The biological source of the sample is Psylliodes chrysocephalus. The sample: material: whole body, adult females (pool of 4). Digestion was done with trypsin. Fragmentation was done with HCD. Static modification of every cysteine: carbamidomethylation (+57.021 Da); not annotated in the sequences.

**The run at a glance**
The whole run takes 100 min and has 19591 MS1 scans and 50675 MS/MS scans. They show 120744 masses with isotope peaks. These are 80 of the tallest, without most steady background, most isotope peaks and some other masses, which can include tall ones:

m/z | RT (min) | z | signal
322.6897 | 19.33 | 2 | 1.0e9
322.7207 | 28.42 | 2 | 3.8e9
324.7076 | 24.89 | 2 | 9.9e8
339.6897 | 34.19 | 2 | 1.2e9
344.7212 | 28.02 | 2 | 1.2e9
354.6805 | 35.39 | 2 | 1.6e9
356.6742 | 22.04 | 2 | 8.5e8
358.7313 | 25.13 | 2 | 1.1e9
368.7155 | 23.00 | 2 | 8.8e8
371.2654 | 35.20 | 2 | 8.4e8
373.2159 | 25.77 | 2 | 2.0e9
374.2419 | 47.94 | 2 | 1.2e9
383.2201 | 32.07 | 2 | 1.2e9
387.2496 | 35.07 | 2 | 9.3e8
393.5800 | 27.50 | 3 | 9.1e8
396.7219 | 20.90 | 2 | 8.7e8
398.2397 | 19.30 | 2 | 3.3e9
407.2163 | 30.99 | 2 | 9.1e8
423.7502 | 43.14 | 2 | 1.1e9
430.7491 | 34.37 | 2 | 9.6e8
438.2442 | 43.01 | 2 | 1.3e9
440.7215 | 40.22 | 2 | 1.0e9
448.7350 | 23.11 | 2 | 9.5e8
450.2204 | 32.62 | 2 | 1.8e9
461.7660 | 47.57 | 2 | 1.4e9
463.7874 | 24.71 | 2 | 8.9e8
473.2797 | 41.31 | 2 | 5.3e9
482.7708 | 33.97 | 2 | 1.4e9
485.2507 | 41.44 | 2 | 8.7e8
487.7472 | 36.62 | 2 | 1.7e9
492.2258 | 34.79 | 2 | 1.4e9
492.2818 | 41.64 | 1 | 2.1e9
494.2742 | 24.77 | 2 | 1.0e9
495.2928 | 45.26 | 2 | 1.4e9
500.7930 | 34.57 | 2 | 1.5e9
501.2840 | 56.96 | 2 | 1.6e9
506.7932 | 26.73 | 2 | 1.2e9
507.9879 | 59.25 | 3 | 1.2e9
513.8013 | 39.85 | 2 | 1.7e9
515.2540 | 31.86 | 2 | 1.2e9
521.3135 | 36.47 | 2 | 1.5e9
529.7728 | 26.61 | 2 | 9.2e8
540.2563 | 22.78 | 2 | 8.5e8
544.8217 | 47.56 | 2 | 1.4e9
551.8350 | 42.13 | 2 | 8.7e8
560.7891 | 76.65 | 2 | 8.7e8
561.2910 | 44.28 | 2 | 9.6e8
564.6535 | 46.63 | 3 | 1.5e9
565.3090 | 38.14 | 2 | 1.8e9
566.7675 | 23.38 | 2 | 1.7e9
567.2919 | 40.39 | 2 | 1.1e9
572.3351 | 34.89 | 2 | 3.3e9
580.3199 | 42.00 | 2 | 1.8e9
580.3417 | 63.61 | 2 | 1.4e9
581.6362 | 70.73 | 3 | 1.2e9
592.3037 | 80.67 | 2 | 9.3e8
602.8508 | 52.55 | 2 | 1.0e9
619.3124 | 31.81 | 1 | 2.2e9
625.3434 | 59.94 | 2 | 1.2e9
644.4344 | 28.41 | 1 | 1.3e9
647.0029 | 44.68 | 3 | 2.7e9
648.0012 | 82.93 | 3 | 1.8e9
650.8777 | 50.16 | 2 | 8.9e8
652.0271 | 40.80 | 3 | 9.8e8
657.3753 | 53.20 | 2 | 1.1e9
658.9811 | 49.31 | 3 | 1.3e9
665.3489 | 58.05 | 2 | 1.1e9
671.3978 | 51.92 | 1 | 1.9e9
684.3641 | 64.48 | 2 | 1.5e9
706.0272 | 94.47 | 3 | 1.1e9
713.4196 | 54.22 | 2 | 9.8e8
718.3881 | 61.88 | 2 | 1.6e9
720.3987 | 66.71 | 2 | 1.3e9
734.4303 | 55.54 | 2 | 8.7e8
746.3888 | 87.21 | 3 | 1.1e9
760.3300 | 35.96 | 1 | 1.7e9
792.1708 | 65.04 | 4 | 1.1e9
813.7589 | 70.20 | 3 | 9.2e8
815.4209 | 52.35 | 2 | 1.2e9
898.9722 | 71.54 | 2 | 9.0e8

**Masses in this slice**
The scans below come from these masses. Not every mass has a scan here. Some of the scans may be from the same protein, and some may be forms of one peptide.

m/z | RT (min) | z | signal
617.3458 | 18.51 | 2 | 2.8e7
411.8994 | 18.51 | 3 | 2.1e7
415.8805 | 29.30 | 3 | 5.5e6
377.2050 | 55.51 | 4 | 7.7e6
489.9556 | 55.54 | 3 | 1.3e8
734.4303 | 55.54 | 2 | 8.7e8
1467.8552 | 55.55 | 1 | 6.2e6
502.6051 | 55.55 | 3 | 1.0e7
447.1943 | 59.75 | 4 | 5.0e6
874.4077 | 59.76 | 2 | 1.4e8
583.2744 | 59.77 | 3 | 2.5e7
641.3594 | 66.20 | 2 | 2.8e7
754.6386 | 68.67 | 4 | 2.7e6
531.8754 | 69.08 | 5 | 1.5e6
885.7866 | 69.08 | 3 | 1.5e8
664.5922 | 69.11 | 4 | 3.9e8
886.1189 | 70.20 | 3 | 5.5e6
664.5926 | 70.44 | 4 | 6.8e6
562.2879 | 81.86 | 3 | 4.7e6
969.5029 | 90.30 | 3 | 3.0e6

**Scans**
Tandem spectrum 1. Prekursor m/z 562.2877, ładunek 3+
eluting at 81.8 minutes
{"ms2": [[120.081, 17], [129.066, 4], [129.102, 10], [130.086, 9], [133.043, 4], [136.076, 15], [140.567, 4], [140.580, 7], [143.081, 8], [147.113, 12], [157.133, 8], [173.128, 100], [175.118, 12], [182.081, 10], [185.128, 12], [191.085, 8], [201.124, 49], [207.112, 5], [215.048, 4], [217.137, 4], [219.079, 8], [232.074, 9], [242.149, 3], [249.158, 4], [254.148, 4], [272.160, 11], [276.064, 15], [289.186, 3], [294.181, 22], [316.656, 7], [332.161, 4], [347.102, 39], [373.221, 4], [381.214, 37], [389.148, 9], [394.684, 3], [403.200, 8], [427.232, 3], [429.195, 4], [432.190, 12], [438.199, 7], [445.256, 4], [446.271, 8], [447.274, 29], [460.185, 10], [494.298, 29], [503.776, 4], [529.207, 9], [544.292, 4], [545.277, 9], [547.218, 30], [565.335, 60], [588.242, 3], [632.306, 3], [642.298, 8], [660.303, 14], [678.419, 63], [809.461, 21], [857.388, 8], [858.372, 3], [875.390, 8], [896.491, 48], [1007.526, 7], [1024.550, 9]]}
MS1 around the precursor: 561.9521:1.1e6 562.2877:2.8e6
Match: SLACDLQSMLALSFK selected as M+1 (0.99)
Protein: 39S ribosomal protein L28, mitochondrial (PSYICH_LOCUS14049, A0A9P0DCJ8)
Identified fragments:
120.081	imm. F
129.102	y1-H2O
130.086	y1-NH3
133.043	imm. C(cam)
147.113	y1
157.133	LA-CO internal
173.128	a2
185.128	LA internal
191.085	SM-CO internal
201.124	b2
219.079	SM internal
232.074	AC internal
242.149	LQ internal
254.148	b3-H2O
272.160	b3
276.064	CD internal
294.181	y2
332.161	SML internal
347.102	ACD internal
381.214	y3
389.148	CDL internal
403.200	SMLA internal
432.190	b4
460.185	LACD internal
494.298	y4
503.776	y9-H2O 2+
529.207	b5-H2O
547.218	b5
565.335	y5
632.306	a6
660.303	b6
678.419	y6
809.461	y7
857.388	b8-H2O
858.372	b8-NH3
875.390	b8
896.491	y8
1007.526	y9-NH3
1024.550	y9

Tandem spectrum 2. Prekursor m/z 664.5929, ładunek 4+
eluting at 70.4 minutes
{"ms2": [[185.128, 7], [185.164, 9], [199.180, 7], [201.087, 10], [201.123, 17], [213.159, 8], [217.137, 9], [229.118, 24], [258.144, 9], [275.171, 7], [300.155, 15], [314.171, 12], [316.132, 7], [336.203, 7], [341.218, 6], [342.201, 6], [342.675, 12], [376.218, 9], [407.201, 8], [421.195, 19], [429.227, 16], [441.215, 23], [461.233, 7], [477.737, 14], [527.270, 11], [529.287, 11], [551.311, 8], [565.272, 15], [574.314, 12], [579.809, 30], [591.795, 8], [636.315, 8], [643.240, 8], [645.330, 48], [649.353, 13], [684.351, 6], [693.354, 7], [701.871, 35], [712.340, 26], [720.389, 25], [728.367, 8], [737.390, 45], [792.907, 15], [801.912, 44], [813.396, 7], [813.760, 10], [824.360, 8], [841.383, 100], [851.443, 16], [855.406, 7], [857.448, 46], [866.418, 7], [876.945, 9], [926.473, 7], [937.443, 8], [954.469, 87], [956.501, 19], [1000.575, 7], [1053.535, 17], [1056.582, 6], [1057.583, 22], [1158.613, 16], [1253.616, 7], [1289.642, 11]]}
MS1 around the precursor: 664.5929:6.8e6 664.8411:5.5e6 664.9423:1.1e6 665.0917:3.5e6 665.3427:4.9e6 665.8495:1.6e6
Match: VVHDNFEIVEALMTTVHATTATQK (0.99)
Protein: Glyceraldehyde-3-phosphate dehydrogenase (PSYICH_LOCUS6819, A0A9P0CV10)
Identified fragments:
185.128	AL internal
185.164	IV-CO internal
201.087	EA internal
201.123	TV internal
213.159	IV internal
229.118	VE internal
258.144	y2-NH3
275.171	y2
300.155	VEA internal
314.171	EAL internal
336.203	b3
342.201	EIV internal
376.218	y3
421.195	b7 2+
429.227	y8 2+
477.737	b8 2+
527.270	b9 2+
529.287	y10 2+
565.272	b5
579.809	y11 2+
591.795	b10 2+
645.330	y12 2+
649.353	y6
684.351	a6
693.354	y13-NH3 2+
701.871	y13 2+
712.340	b6
720.389	y7
737.390	y14 2+
792.907	y15-H2O 2+
801.912	y15 2+
824.360	b7-NH3
841.383	b7
851.443	y16 2+
857.448	y8
926.473	a8
937.443	b8-NH3
954.469	b8
1053.535	b9
1158.613	y11
1253.616	b11
1289.642	y12

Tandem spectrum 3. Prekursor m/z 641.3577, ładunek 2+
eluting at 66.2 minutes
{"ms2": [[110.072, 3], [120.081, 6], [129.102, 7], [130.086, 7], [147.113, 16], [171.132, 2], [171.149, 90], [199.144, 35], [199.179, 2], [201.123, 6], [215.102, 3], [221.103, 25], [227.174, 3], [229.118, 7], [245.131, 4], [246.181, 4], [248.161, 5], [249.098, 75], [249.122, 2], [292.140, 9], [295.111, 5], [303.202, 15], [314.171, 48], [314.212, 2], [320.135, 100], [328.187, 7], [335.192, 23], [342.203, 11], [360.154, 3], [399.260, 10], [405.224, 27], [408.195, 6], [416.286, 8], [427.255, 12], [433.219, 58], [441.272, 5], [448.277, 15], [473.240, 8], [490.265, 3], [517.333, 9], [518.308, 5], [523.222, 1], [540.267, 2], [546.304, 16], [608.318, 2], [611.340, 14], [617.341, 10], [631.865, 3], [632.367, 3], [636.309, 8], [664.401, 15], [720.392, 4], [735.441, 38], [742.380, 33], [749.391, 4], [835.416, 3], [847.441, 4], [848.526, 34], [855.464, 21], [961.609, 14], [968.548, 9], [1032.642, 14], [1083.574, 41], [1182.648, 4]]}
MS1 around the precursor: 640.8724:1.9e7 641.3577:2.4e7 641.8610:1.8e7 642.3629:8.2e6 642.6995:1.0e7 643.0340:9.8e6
Match: VVDLIMYISTK (0.99)
Protein: Glyceraldehyde-3-phosphate dehydrogenase (PSYICH_LOCUS6819, A0A9P0CV10)
Identified fragments:
129.102	y1-H2O
130.086	y1-NH3
147.113	y1
171.149	a2
199.144	b2
248.161	y2
314.171	b3
328.187	VDL internal
335.192	y3
342.203	DLI internal
399.260	a4
408.195	IMY internal
427.255	b4
441.272	VDLI internal
448.277	y4
473.240	DLIM internal
611.340	y5
742.380	y6
855.464	y7
968.548	y8
1083.574	y9
1182.648	y10

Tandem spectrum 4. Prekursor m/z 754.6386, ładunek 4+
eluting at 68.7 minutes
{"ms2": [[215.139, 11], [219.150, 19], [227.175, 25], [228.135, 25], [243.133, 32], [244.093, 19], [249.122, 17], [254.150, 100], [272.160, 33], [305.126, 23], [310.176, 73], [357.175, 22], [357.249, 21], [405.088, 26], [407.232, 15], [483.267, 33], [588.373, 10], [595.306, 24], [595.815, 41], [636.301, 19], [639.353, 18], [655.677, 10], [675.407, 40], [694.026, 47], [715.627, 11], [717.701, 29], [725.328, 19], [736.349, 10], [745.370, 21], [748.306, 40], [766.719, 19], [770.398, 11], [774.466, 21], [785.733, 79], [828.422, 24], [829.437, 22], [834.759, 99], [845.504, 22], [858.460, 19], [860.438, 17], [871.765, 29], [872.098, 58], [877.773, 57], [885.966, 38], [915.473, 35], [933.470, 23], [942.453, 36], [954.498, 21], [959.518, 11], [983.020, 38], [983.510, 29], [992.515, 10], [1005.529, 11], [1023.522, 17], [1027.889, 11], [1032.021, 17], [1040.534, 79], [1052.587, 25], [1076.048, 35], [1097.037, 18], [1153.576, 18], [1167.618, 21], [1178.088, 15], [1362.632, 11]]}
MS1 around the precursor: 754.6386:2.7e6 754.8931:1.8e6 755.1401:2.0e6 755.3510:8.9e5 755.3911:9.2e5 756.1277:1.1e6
Match: ASILEFGFAN(+0.98)GHNSNQVLRPLLPNDYK (0.85); other (0.15)
Protein: Methyltransferase type 11 domain-containing protein (PSYICH_LOCUS8638, A0A9P0CXM4)
Identified fragments:
215.139	LE-CO internal
227.175	IL internal
228.135	QV internal
243.133	LE internal
244.093	AN(+0.98)G internal
254.150	b3-H2O
272.160	b3
310.176	y2
636.301	y5
655.677	y17 3+
694.026	y18 3+
717.701	y19 3+
766.719	y20 3+
785.733	y21 3+
834.759	y22 3+
877.773	y23 3+
885.966	y15 2+
915.473	y24 3+
942.453	b18-NH3 2+
954.498	y16 2+
959.518	y8
983.020	y17 2+
1032.021	y18-NH3 2+
1040.534	y18 2+
1076.048	y19 2+
1178.088	y21 2+

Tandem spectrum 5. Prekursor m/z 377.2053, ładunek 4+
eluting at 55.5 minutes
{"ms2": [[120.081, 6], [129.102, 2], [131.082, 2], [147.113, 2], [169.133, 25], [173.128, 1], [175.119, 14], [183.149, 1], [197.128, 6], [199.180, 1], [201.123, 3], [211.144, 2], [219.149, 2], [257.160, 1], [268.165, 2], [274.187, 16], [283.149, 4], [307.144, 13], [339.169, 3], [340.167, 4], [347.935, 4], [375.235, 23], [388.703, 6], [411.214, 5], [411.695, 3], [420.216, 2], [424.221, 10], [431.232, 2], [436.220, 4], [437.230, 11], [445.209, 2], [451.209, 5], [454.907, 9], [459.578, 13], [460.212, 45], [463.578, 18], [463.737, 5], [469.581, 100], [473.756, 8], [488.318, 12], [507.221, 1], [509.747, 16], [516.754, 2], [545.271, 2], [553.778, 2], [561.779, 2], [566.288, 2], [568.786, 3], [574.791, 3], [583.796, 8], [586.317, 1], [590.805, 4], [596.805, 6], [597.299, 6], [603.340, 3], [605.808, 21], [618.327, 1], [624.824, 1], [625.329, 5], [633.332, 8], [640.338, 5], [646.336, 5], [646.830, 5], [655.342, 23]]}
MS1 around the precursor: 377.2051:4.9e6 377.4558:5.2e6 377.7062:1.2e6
Match: VPVANVSVVDLTVR plus a calcium ion in place of two protons (+37.947 Da), site not determined (0.90)
Protein: Glyceraldehyde-3-phosphate dehydrogenase (PSYICH_LOCUS6819, A0A9P0CV10)
Identified fragments:
169.133	a2
175.119	y1
197.128	b2
257.160	y2-NH3
268.165	PVA internal
274.187	y2
375.235	y3
411.214	y7-H2O 2+
420.216	y7 2+
463.737	y8 2+
488.318	y4
561.779	y10-NH3 2+
596.805	y11-H2O 2+
597.299	y11-NH3 2+
605.808	y11 2+
646.336	y12-H2O 2+
646.830	y12-NH3 2+
655.342	y12 2+

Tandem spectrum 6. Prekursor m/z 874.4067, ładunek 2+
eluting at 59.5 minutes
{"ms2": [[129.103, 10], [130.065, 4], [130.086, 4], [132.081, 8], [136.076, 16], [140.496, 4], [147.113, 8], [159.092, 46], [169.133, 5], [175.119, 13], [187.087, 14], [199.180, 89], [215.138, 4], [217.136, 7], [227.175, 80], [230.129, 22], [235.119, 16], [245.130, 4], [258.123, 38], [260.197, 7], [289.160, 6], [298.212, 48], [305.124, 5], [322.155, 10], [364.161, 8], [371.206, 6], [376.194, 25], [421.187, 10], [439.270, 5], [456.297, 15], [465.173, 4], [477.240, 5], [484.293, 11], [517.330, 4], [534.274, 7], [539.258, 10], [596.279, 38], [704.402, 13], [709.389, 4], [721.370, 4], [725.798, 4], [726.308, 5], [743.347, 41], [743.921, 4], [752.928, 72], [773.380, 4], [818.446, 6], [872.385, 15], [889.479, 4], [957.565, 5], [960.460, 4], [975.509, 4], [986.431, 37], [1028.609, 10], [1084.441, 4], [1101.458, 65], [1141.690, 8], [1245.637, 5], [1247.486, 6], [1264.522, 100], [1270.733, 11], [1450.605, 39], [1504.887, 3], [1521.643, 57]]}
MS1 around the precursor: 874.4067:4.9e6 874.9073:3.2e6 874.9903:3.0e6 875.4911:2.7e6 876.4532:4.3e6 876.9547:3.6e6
Match: LIAWYDNEFGYSNR (0.99)
Protein: Glyceraldehyde-3-phosphate dehydrogenase (PSYICH_LOCUS6819, A0A9P0CV10)
Identified fragments:
136.076	imm. Y
159.092	imm. W
175.119	y1
199.180	a2
227.175	b2
230.129	AW-CO internal
258.123	AW internal
289.160	y2
298.212	b3
371.206	IAW internal
376.194	y3
421.187	AWY internal
456.297	a4
465.173	WYD internal
484.293	b4
534.274	IAWY internal
539.258	y4
596.279	y5
725.798	y11 2+
743.347	y6
872.385	y7
986.431	y8
1084.441	y9-NH3
1101.458	y9
1247.486	y10-NH3
1264.522	y10
1450.605	y11
1521.643	y12
Further peaks fit a co-eluting peptide: LMPHELAQQALSGILK [z=2] - y1 147.113, b2 245.130, y2 260.197, y5 517.330, b6 721.370, y10 1028.609, y11 1141.690, y12 1270.733

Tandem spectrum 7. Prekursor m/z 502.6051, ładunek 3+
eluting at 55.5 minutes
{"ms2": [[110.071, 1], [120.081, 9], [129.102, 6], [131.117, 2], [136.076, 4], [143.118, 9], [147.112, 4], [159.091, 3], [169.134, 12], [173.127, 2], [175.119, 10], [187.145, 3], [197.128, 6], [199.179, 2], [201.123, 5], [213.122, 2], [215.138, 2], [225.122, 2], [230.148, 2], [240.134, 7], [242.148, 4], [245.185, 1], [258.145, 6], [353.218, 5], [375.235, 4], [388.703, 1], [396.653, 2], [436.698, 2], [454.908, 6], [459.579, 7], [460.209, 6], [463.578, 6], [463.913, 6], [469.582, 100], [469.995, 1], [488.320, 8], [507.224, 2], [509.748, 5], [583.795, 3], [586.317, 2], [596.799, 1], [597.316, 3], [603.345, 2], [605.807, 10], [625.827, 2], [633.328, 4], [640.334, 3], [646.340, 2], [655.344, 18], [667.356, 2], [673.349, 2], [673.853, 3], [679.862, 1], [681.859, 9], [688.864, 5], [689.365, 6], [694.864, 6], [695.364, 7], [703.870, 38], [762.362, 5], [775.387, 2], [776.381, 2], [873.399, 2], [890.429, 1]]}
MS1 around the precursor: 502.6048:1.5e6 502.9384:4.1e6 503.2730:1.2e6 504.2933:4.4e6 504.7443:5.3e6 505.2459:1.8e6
Match: VPVANVSVVDLTVR + a calcium ion in place of two protons (+37.947 Da) (site open) (0.40); other (0.60)
Protein: Glyceraldehyde-3-phosphate dehydrogenase (PSYICH_LOCUS6819, A0A9P0CV10), if the peptide is right
Identified fragments:
169.134	a2
175.119	y1
197.128	b2
375.235	y3
469.582	y13 3+
488.320	y4
596.799	y11-H2O 2+
605.807	y11 2+
646.340	y12-H2O 2+
655.344	y12 2+
694.864	y13-H2O 2+
695.364	y13-H2O 2+ iso1
703.870	y13 2+

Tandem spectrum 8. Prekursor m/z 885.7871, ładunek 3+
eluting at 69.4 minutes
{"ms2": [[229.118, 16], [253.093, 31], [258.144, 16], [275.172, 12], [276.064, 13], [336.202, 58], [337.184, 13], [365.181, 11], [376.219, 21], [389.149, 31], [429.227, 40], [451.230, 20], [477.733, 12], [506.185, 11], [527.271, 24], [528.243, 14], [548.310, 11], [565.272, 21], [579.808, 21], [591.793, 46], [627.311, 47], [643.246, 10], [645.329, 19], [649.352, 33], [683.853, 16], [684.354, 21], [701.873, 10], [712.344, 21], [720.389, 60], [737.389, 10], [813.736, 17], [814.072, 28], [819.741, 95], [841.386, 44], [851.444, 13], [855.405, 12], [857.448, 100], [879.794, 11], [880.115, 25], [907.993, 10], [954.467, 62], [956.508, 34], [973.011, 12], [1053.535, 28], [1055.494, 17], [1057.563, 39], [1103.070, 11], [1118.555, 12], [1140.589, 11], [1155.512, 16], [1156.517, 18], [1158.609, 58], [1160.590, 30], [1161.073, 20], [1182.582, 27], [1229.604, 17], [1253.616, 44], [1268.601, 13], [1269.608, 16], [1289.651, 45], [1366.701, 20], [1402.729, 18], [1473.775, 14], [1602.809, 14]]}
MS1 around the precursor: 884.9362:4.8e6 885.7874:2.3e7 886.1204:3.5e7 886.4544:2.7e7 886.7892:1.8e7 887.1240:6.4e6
The same neutral mass as scan 2, at another charge. The peaks in common include that scan's y8 2+, y11, y11 2+, y12, y12 2+, y13 2+, y14 2+ and y16 2+.
Match: VVHDNFEIVEALMTTVHATTATQK (0.99)
Protein: Glyceraldehyde-3-phosphate dehydrogenase (PSYICH_LOCUS6819, A0A9P0CV10)
Identified fragments:
229.118	VE internal
253.093	HD internal
258.144	y2-NH3
275.172	y2
336.202	b3
376.219	y3
429.227	y8 2+
451.230	b4
477.733	b8 2+
506.185	DNFE internal
527.271	b9 2+
565.272	b5
579.808	y11 2+
591.793	b10 2+
627.311	b11 2+
645.329	y12 2+
649.352	y6
683.853	b12 2+
684.354	b12 2+ iso1
701.873	y13 2+
712.344	b6
720.389	y7
737.389	y14 2+
819.741	y22 3+
841.386	b7
851.444	y16 2+
857.448	y8
880.115	p-NH3 3+
907.993	y17 2+
954.467	b8
956.508	y9
1053.535	b9
1057.563	y10
1103.070	y20 2+
1158.609	y11
1182.582	b10
1253.616	b11
1289.651	y12
1366.701	b12
1402.729	y13
1473.775	y14
1602.809	y15

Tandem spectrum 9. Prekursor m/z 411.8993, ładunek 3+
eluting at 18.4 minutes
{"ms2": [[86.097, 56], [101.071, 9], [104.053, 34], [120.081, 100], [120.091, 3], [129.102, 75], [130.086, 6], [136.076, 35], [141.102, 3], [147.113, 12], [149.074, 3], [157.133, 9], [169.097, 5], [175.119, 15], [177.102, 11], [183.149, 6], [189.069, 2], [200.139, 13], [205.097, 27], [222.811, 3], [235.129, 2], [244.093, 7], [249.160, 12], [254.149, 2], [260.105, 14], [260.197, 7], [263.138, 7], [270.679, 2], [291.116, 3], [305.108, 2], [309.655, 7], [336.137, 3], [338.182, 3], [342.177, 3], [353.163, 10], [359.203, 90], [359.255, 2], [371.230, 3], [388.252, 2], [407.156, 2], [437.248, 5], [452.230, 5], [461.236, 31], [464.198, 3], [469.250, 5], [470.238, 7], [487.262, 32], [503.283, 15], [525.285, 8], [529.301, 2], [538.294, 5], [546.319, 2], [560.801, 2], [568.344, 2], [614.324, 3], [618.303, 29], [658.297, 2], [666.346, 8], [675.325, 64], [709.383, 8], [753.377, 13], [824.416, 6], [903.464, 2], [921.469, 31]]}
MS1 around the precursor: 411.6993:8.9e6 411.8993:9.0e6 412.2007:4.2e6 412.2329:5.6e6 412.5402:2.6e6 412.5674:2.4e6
Match: LAKPASYDQIK (0.99)
Protein: Glyceraldehyde-3-phosphate dehydrogenase (PSYICH_LOCUS6819, A0A9P0CV10)
Identified fragments:
86.097	imm. L/I
101.071	imm. Q
129.102	y1-H2O
130.086	y1-NH3
136.076	imm. Y
147.113	y1
157.133	a2
260.197	y2
371.230	y3-NH3
388.252	y3
407.156	YDQ internal
452.230	y8-H2O 2+
461.236	y8 2+
503.283	y4
525.285	y9 2+
560.801	y10 2+
568.344	b6
666.346	y5
753.377	y6
824.416	y7
903.464	y8-H2O
921.469	y8
Further peaks fit a co-eluting peptide: FGMQPSR [z=2] - y1 175.119, b2 205.097, b3 336.137, y3 359.203, b4 464.198, y4 487.262, y5 618.303, y6 675.325

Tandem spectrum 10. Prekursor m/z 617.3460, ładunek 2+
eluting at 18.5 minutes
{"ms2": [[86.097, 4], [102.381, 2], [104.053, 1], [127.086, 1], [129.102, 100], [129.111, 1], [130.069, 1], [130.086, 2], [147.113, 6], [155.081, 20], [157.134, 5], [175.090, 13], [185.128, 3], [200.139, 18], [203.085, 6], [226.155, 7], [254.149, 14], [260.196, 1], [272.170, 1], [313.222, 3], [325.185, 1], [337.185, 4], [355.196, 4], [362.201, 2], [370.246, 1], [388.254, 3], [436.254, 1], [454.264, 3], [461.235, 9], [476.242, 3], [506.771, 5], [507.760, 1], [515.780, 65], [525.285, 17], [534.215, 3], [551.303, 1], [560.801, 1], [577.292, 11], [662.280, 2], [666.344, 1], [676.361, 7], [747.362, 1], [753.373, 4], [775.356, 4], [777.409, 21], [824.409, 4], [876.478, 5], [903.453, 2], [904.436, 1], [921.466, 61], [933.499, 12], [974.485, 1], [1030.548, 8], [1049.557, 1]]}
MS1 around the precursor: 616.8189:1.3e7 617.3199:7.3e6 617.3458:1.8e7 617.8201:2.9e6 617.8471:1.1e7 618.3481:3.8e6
Same neutral mass as scan 9, in a different charge state and at about the same time. The peaks in common include scan 9's y3, y5, y6, y7, y8, y8 2+, y9 2+ and y10 2+.
Match: LAKPASYDQIK (0.99)
Protein: Glyceraldehyde-3-phosphate dehydrogenase (PSYICH_LOCUS6819, A0A9P0CV10)
Identified fragments:
86.097	imm. L/I
129.102	y1-H2O
130.086	y1-NH3
147.113	y1
157.134	a2
185.128	b2
260.196	y2
313.222	b3
370.246	y3-H2O
388.254	y3
461.235	y8 2+
525.285	y9 2+
534.215	PASYD internal
560.801	y10 2+
662.280	PASYDQ internal
666.344	y5
753.373	y6
824.409	y7
903.453	y8-H2O
904.436	y8-NH3
921.466	y8
974.485	b9
1049.557	y9
Further peaks fit a co-eluting peptide: MAPGVTVTNSQK [z=2] - b2 203.085, y3 362.201, y4 476.242, y5 577.292, y6 676.361, y7 777.409, y8 876.478, y9 933.499, y10 1030.548

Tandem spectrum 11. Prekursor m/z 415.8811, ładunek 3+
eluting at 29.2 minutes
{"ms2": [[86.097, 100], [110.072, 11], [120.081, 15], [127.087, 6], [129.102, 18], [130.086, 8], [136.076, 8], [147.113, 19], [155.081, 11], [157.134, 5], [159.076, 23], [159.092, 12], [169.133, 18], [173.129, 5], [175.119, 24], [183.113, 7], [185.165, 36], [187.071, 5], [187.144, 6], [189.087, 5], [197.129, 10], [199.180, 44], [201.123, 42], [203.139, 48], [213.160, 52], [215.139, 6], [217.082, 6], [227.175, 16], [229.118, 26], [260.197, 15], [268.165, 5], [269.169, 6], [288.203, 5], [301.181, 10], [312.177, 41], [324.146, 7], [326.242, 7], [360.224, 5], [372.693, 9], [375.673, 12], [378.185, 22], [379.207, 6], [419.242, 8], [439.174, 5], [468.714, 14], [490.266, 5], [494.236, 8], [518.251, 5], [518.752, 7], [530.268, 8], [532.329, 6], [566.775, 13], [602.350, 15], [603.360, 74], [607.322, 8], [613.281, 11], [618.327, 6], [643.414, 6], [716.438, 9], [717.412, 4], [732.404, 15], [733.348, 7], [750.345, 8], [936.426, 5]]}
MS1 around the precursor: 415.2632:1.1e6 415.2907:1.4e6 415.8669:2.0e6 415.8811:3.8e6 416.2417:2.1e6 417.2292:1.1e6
Match: IPVWHWDHR (0.99)
Protein: BPTI/Kunitz inhibitor domain-containing protein (PSYICH_LOCUS5686, A0A9P0GCV4)
Identified fragments:
86.097	imm. L/I
110.072	imm. H
159.092	imm. W
175.119	y1
312.177	y2
375.673	y5 2+
378.185	y8 3+
439.174	HWD internal
468.714	y6 2+
518.251	y7 2+
566.775	y8 2+
613.281	y4
750.345	y5
936.426	y6

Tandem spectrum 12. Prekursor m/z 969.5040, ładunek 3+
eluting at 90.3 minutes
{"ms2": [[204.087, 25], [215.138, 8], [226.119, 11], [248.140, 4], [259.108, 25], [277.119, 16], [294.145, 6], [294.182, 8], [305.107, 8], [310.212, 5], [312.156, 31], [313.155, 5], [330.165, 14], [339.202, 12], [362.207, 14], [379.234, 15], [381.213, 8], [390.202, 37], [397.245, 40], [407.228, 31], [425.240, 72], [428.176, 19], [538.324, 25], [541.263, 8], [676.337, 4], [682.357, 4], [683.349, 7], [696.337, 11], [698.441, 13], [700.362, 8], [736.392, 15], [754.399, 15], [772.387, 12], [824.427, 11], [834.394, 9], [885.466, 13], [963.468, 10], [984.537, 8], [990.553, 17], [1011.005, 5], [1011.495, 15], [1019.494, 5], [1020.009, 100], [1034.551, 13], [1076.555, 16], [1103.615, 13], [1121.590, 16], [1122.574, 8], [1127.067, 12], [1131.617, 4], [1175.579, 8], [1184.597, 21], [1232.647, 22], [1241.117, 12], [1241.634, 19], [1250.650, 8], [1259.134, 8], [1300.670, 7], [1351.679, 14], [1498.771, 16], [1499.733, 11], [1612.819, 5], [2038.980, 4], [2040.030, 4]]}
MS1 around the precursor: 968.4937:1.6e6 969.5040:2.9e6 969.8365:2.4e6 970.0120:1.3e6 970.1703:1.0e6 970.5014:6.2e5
Match: (+42.01)-SFIFPQLWANNSNITFVLNSSHLSK (0.90)
Protein: Methyltransferase type 11 domain-containing protein (PSYICH_LOCUS8638, A0A9P0CXM4)
Identified fragments:
259.108	b2-H2O
277.119	b2
362.207	a3
390.202	b3
772.387	y7
885.466	y8
963.468	p-H2O 3+
984.537	y9
1131.617	y10
1232.647	y11
1250.650	y22-NH3 2+
1259.134	y22 2+

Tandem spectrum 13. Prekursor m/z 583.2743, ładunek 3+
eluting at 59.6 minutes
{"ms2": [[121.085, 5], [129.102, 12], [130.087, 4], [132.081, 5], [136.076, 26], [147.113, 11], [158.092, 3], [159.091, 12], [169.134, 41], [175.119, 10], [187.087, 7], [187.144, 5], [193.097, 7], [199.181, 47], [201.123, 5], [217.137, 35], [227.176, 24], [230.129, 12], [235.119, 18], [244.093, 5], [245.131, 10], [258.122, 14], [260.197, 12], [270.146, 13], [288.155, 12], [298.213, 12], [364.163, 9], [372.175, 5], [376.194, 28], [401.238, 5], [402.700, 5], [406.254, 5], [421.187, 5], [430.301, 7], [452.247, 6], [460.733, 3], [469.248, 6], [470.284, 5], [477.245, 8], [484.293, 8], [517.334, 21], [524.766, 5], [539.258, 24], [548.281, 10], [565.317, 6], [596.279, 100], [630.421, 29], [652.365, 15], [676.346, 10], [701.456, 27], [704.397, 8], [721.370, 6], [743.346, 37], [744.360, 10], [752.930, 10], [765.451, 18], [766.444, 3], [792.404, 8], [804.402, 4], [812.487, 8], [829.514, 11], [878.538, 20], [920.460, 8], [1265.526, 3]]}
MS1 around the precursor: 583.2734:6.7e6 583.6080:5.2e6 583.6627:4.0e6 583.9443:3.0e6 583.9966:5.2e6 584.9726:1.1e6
Same neutral mass as scan 6, in a different charge state and at about the same time. The peaks in common include that scan's b2, b3, b4, y1, y3, y4, y5 and y6.
Match: LIAWYDNEFGYSNR (0.99)
Protein: Glyceraldehyde-3-phosphate dehydrogenase (PSYICH_LOCUS6819, A0A9P0CV10)
Identified fragments:
136.076	imm. Y
158.092	y1-NH3
159.091	imm. W
175.119	y1
199.181	a2
227.176	b2
298.213	b3
372.175	y6 2+
376.194	y3
421.187	AWY internal
484.293	b4
539.258	y4
596.279	y5
743.346	y6
Further peaks fit a co-eluting peptide: LMPHELAQQALSGILK [z=3] - y1 147.113, b2 245.131, y2 260.197, y4 430.301, y5 517.334, y6 630.421, y7 701.456, b6 721.370, b7 792.404, y8 829.514, b8 920.460

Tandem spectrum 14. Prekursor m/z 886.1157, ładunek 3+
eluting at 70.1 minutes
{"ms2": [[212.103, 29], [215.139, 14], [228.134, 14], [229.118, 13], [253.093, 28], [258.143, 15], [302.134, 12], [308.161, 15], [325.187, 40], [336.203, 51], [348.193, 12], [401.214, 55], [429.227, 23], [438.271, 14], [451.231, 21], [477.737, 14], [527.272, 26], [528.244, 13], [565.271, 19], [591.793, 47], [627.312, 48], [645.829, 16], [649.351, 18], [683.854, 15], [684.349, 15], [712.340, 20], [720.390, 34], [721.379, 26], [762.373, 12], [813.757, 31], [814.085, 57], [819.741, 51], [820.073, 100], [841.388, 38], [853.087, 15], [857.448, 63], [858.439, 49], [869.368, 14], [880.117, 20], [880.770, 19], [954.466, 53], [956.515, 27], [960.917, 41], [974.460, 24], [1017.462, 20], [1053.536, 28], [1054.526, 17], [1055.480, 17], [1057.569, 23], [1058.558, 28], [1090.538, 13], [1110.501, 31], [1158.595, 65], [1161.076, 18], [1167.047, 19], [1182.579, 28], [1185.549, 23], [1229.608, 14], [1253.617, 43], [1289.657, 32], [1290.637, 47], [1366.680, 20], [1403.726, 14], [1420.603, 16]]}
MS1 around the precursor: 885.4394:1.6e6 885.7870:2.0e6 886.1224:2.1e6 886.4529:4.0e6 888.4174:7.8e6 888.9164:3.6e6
Match: VVHDNFEIVEALMTTVHATTATQK selected as M+1 (0.55); other (0.45)
Protein: Glyceraldehyde-3-phosphate dehydrogenase (PSYICH_LOCUS6819, A0A9P0CV10), if the peptide is right
Identified fragments:
229.118	VE internal
253.093	HD internal
258.143	y2-NH3
336.203	b3
429.227	y8 2+
451.231	b4
477.737	b8 2+
527.272	b9 2+
565.271	b5
591.793	b10 2+
627.312	b11 2+
649.351	y6
683.854	b12 2+
684.349	a6
712.340	b6
720.390	y7
819.741	y22 3+
820.073	y22 3+ iso1
841.388	b7
857.448	y8
880.117	p-NH3 3+
954.466	b8
956.515	y9
1053.536	b9
1054.526	b19 2+
1057.569	y10
1182.579	b10
1253.617	b11
1289.657	y12

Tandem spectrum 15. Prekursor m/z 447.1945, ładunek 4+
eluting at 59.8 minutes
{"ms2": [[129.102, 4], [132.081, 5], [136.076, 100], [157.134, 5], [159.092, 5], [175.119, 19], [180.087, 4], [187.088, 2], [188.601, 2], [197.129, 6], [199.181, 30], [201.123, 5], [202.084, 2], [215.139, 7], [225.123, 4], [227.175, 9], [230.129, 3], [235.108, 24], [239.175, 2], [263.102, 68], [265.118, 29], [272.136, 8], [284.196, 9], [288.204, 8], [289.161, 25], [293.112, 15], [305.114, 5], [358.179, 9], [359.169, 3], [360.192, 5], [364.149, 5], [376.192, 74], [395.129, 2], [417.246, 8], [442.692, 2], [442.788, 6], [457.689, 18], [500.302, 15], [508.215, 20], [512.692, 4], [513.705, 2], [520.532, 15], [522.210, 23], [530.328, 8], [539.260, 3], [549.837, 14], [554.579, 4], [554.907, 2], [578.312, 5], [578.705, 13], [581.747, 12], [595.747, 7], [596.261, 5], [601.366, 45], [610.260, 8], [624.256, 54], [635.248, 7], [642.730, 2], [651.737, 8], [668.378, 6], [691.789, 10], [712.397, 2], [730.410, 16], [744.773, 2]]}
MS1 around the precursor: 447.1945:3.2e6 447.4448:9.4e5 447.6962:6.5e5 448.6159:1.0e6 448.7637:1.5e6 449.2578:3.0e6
Relative to scan 13, this peptide measures about 37.95 Da heavier. Shared peaks include that scan's b2, y1, y3 and y4.
Match: LIAWYDNEFGYSNR plus a calcium ion in place of two protons (+37.947 Da), site not determined (0.90)
Protein: Glyceraldehyde-3-phosphate dehydrogenase (PSYICH_LOCUS6819, A0A9P0CV10)
Identified fragments:
136.076	imm. Y
159.092	imm. W
175.119	y1
180.087	y3-NH3 2+
188.601	y3 2+
199.181	a2
227.175	b2
272.136	y2-NH3
289.161	y2
358.179	y3-H2O
359.169	y3-NH3
376.192	y3
442.692	p-H2O 4+
539.260	y4
642.730	y10-H2O 2+
651.737	y10 2+
744.773	y11 2+

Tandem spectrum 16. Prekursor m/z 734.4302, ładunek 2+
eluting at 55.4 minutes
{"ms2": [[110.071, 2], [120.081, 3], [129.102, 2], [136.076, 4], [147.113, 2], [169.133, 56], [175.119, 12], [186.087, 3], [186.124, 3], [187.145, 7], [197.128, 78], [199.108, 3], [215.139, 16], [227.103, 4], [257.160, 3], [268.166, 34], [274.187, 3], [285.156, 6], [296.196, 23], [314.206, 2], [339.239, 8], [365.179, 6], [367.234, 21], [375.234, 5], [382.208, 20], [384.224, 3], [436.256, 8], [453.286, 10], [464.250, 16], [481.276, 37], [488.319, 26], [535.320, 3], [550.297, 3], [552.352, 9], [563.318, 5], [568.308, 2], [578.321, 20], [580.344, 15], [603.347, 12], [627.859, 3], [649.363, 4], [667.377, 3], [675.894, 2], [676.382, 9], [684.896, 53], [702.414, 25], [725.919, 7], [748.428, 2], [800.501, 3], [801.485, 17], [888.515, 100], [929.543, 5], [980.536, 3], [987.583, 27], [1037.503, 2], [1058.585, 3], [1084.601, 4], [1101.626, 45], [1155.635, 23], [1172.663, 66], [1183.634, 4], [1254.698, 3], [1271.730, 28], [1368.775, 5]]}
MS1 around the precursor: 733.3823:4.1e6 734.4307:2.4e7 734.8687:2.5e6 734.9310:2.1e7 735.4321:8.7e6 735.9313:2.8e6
Relative to scan 5, this peptide measures about 37.95 Da lighter. Shared peaks include scan 5's b2, y1, y2, y3 and y4.
Match: VPVANVSVVDLTVR (0.99)
Protein: Glyceraldehyde-3-phosphate dehydrogenase (PSYICH_LOCUS6819, A0A9P0CV10)
Identified fragments:
169.133	a2
175.119	y1
186.087	AN internal
197.128	b2
257.160	y2-NH3
268.166	PVA internal
274.187	y2
285.156	VAN internal
296.196	b3
339.239	a4
367.234	b4
375.234	y3
382.208	PVAN internal
384.224	VANV internal
464.250	b5-NH3
481.276	b5
488.319	y4
552.352	a6
563.318	b6-NH3
568.308	PVANVS internal
578.321	y11-NH3 2+
580.344	b6
603.347	y5
627.859	y12-NH3 2+
649.363	b7-H2O
667.377	b7
675.894	y13-H2O 2+
676.382	y13-NH3 2+
684.896	y13 2+
702.414	y6
725.919	p-NH3 2+
748.428	b8-H2O
801.485	y7
888.515	y8
980.536	b10
987.583	y9
1084.601	y10-NH3
1101.626	y10
1155.635	y11-NH3
1172.663	y11
1254.698	y12-NH3
1271.730	y12
1368.775	y13
Further peaks fit a co-eluting peptide: TLVPEETVNVLVR [z=2] - b2 215.139, b3 314.206, y7 800.501, y8 929.543, y9 1058.585

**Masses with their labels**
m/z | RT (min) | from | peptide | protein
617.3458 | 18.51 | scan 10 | LAKPASYDQIK | Glyceraldehyde-3-phosphate dehydrogenase (A0A9P0CV10)
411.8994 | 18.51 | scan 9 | LAKPASYDQIK | Glyceraldehyde-3-phosphate dehydrogenase (A0A9P0CV10)
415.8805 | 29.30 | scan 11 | IPVWHWDHR | BPTI/Kunitz inhibitor domain-containing protein (A0A9P0GCV4)
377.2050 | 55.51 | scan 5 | VPVANVSVVDLTVR, carrying a calcium ion in place of two protons (+37.947 Da) at an undetermined site | Glyceraldehyde-3-phosphate dehydrogenase (A0A9P0CV10)
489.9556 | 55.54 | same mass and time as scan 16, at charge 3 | VPVANVSVVDLTVR | Glyceraldehyde-3-phosphate dehydrogenase (A0A9P0CV10)
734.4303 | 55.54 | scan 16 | VPVANVSVVDLTVR | Glyceraldehyde-3-phosphate dehydrogenase (A0A9P0CV10)
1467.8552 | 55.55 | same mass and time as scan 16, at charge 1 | VPVANVSVVDLTVR | Glyceraldehyde-3-phosphate dehydrogenase (A0A9P0CV10)
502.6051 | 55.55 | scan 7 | VPVANVSVVDLTVR and a calcium ion in place of two protons (+37.947 Da), position not fixed by the fragments (only a guess) | Glyceraldehyde-3-phosphate dehydrogenase (A0A9P0CV10), if the peptide is right
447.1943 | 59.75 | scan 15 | LIAWYDNEFGYSNR with a calcium ion in place of two protons (+37.947 Da) (unlocalised) | Glyceraldehyde-3-phosphate dehydrogenase (A0A9P0CV10)
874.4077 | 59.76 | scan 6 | LIAWYDNEFGYSNR | Glyceraldehyde-3-phosphate dehydrogenase (A0A9P0CV10)
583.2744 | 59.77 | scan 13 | LIAWYDNEFGYSNR | Glyceraldehyde-3-phosphate dehydrogenase (A0A9P0CV10)
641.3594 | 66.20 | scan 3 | VVDLIMYISTK | Glyceraldehyde-3-phosphate dehydrogenase (A0A9P0CV10)
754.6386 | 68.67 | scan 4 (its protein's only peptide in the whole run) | ASILEFGFAN(+0.98)GHNSNQVLRPLLPNDYK | Methyltransferase type 11 domain-containing protein (A0A9P0CXM4) (rests on one peptide)
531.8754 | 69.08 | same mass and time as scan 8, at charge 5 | VVHDNFEIVEALMTTVHATTATQK | Glyceraldehyde-3-phosphate dehydrogenase (A0A9P0CV10)
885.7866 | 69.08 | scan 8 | VVHDNFEIVEALMTTVHATTATQK | Glyceraldehyde-3-phosphate dehydrogenase (A0A9P0CV10)
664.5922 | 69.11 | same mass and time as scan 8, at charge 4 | VVHDNFEIVEALMTTVHATTATQK | Glyceraldehyde-3-phosphate dehydrogenase (A0A9P0CV10)
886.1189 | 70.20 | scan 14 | VVHDNFEIVEALMTTVHATTATQK selected as M+1 (uncertain) | Glyceraldehyde-3-phosphate dehydrogenase (A0A9P0CV10), if the peptide is right
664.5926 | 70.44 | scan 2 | VVHDNFEIVEALMTTVHATTATQK | Glyceraldehyde-3-phosphate dehydrogenase (A0A9P0CV10)
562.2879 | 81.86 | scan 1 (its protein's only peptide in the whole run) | SLACDLQSMLALSFK selected as M+1 | 39S ribosomal protein L28, mitochondrial (A0A9P0DCJ8) (rests on one peptide)
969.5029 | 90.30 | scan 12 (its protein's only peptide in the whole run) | (+42.01)-SFIFPQLWANNSNITFVLNSSHLSK | Methyltransferase type 11 domain-containing protein (A0A9P0CXM4) (rests on one peptide)

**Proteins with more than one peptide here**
- Scans 2, 3, 5, 6, 8, 9, 10, 13, 15 and 16: 5 peptides of Glyceraldehyde-3-phosphate dehydrogenase (PSYICH_LOCUS6819, A0A9P0CV10). These scans cover residues 160-183, 232-256 and 307-331 of its 333 residues. Scans 7 and 14 may belong here too.
- Scans 4 and 12: 2 peptides of Methyltransferase type 11 domain-containing protein (PSYICH_LOCUS8638, A0A9P0CXM4). These scans cover residues 2-26 and 37-63 of its 273 residues.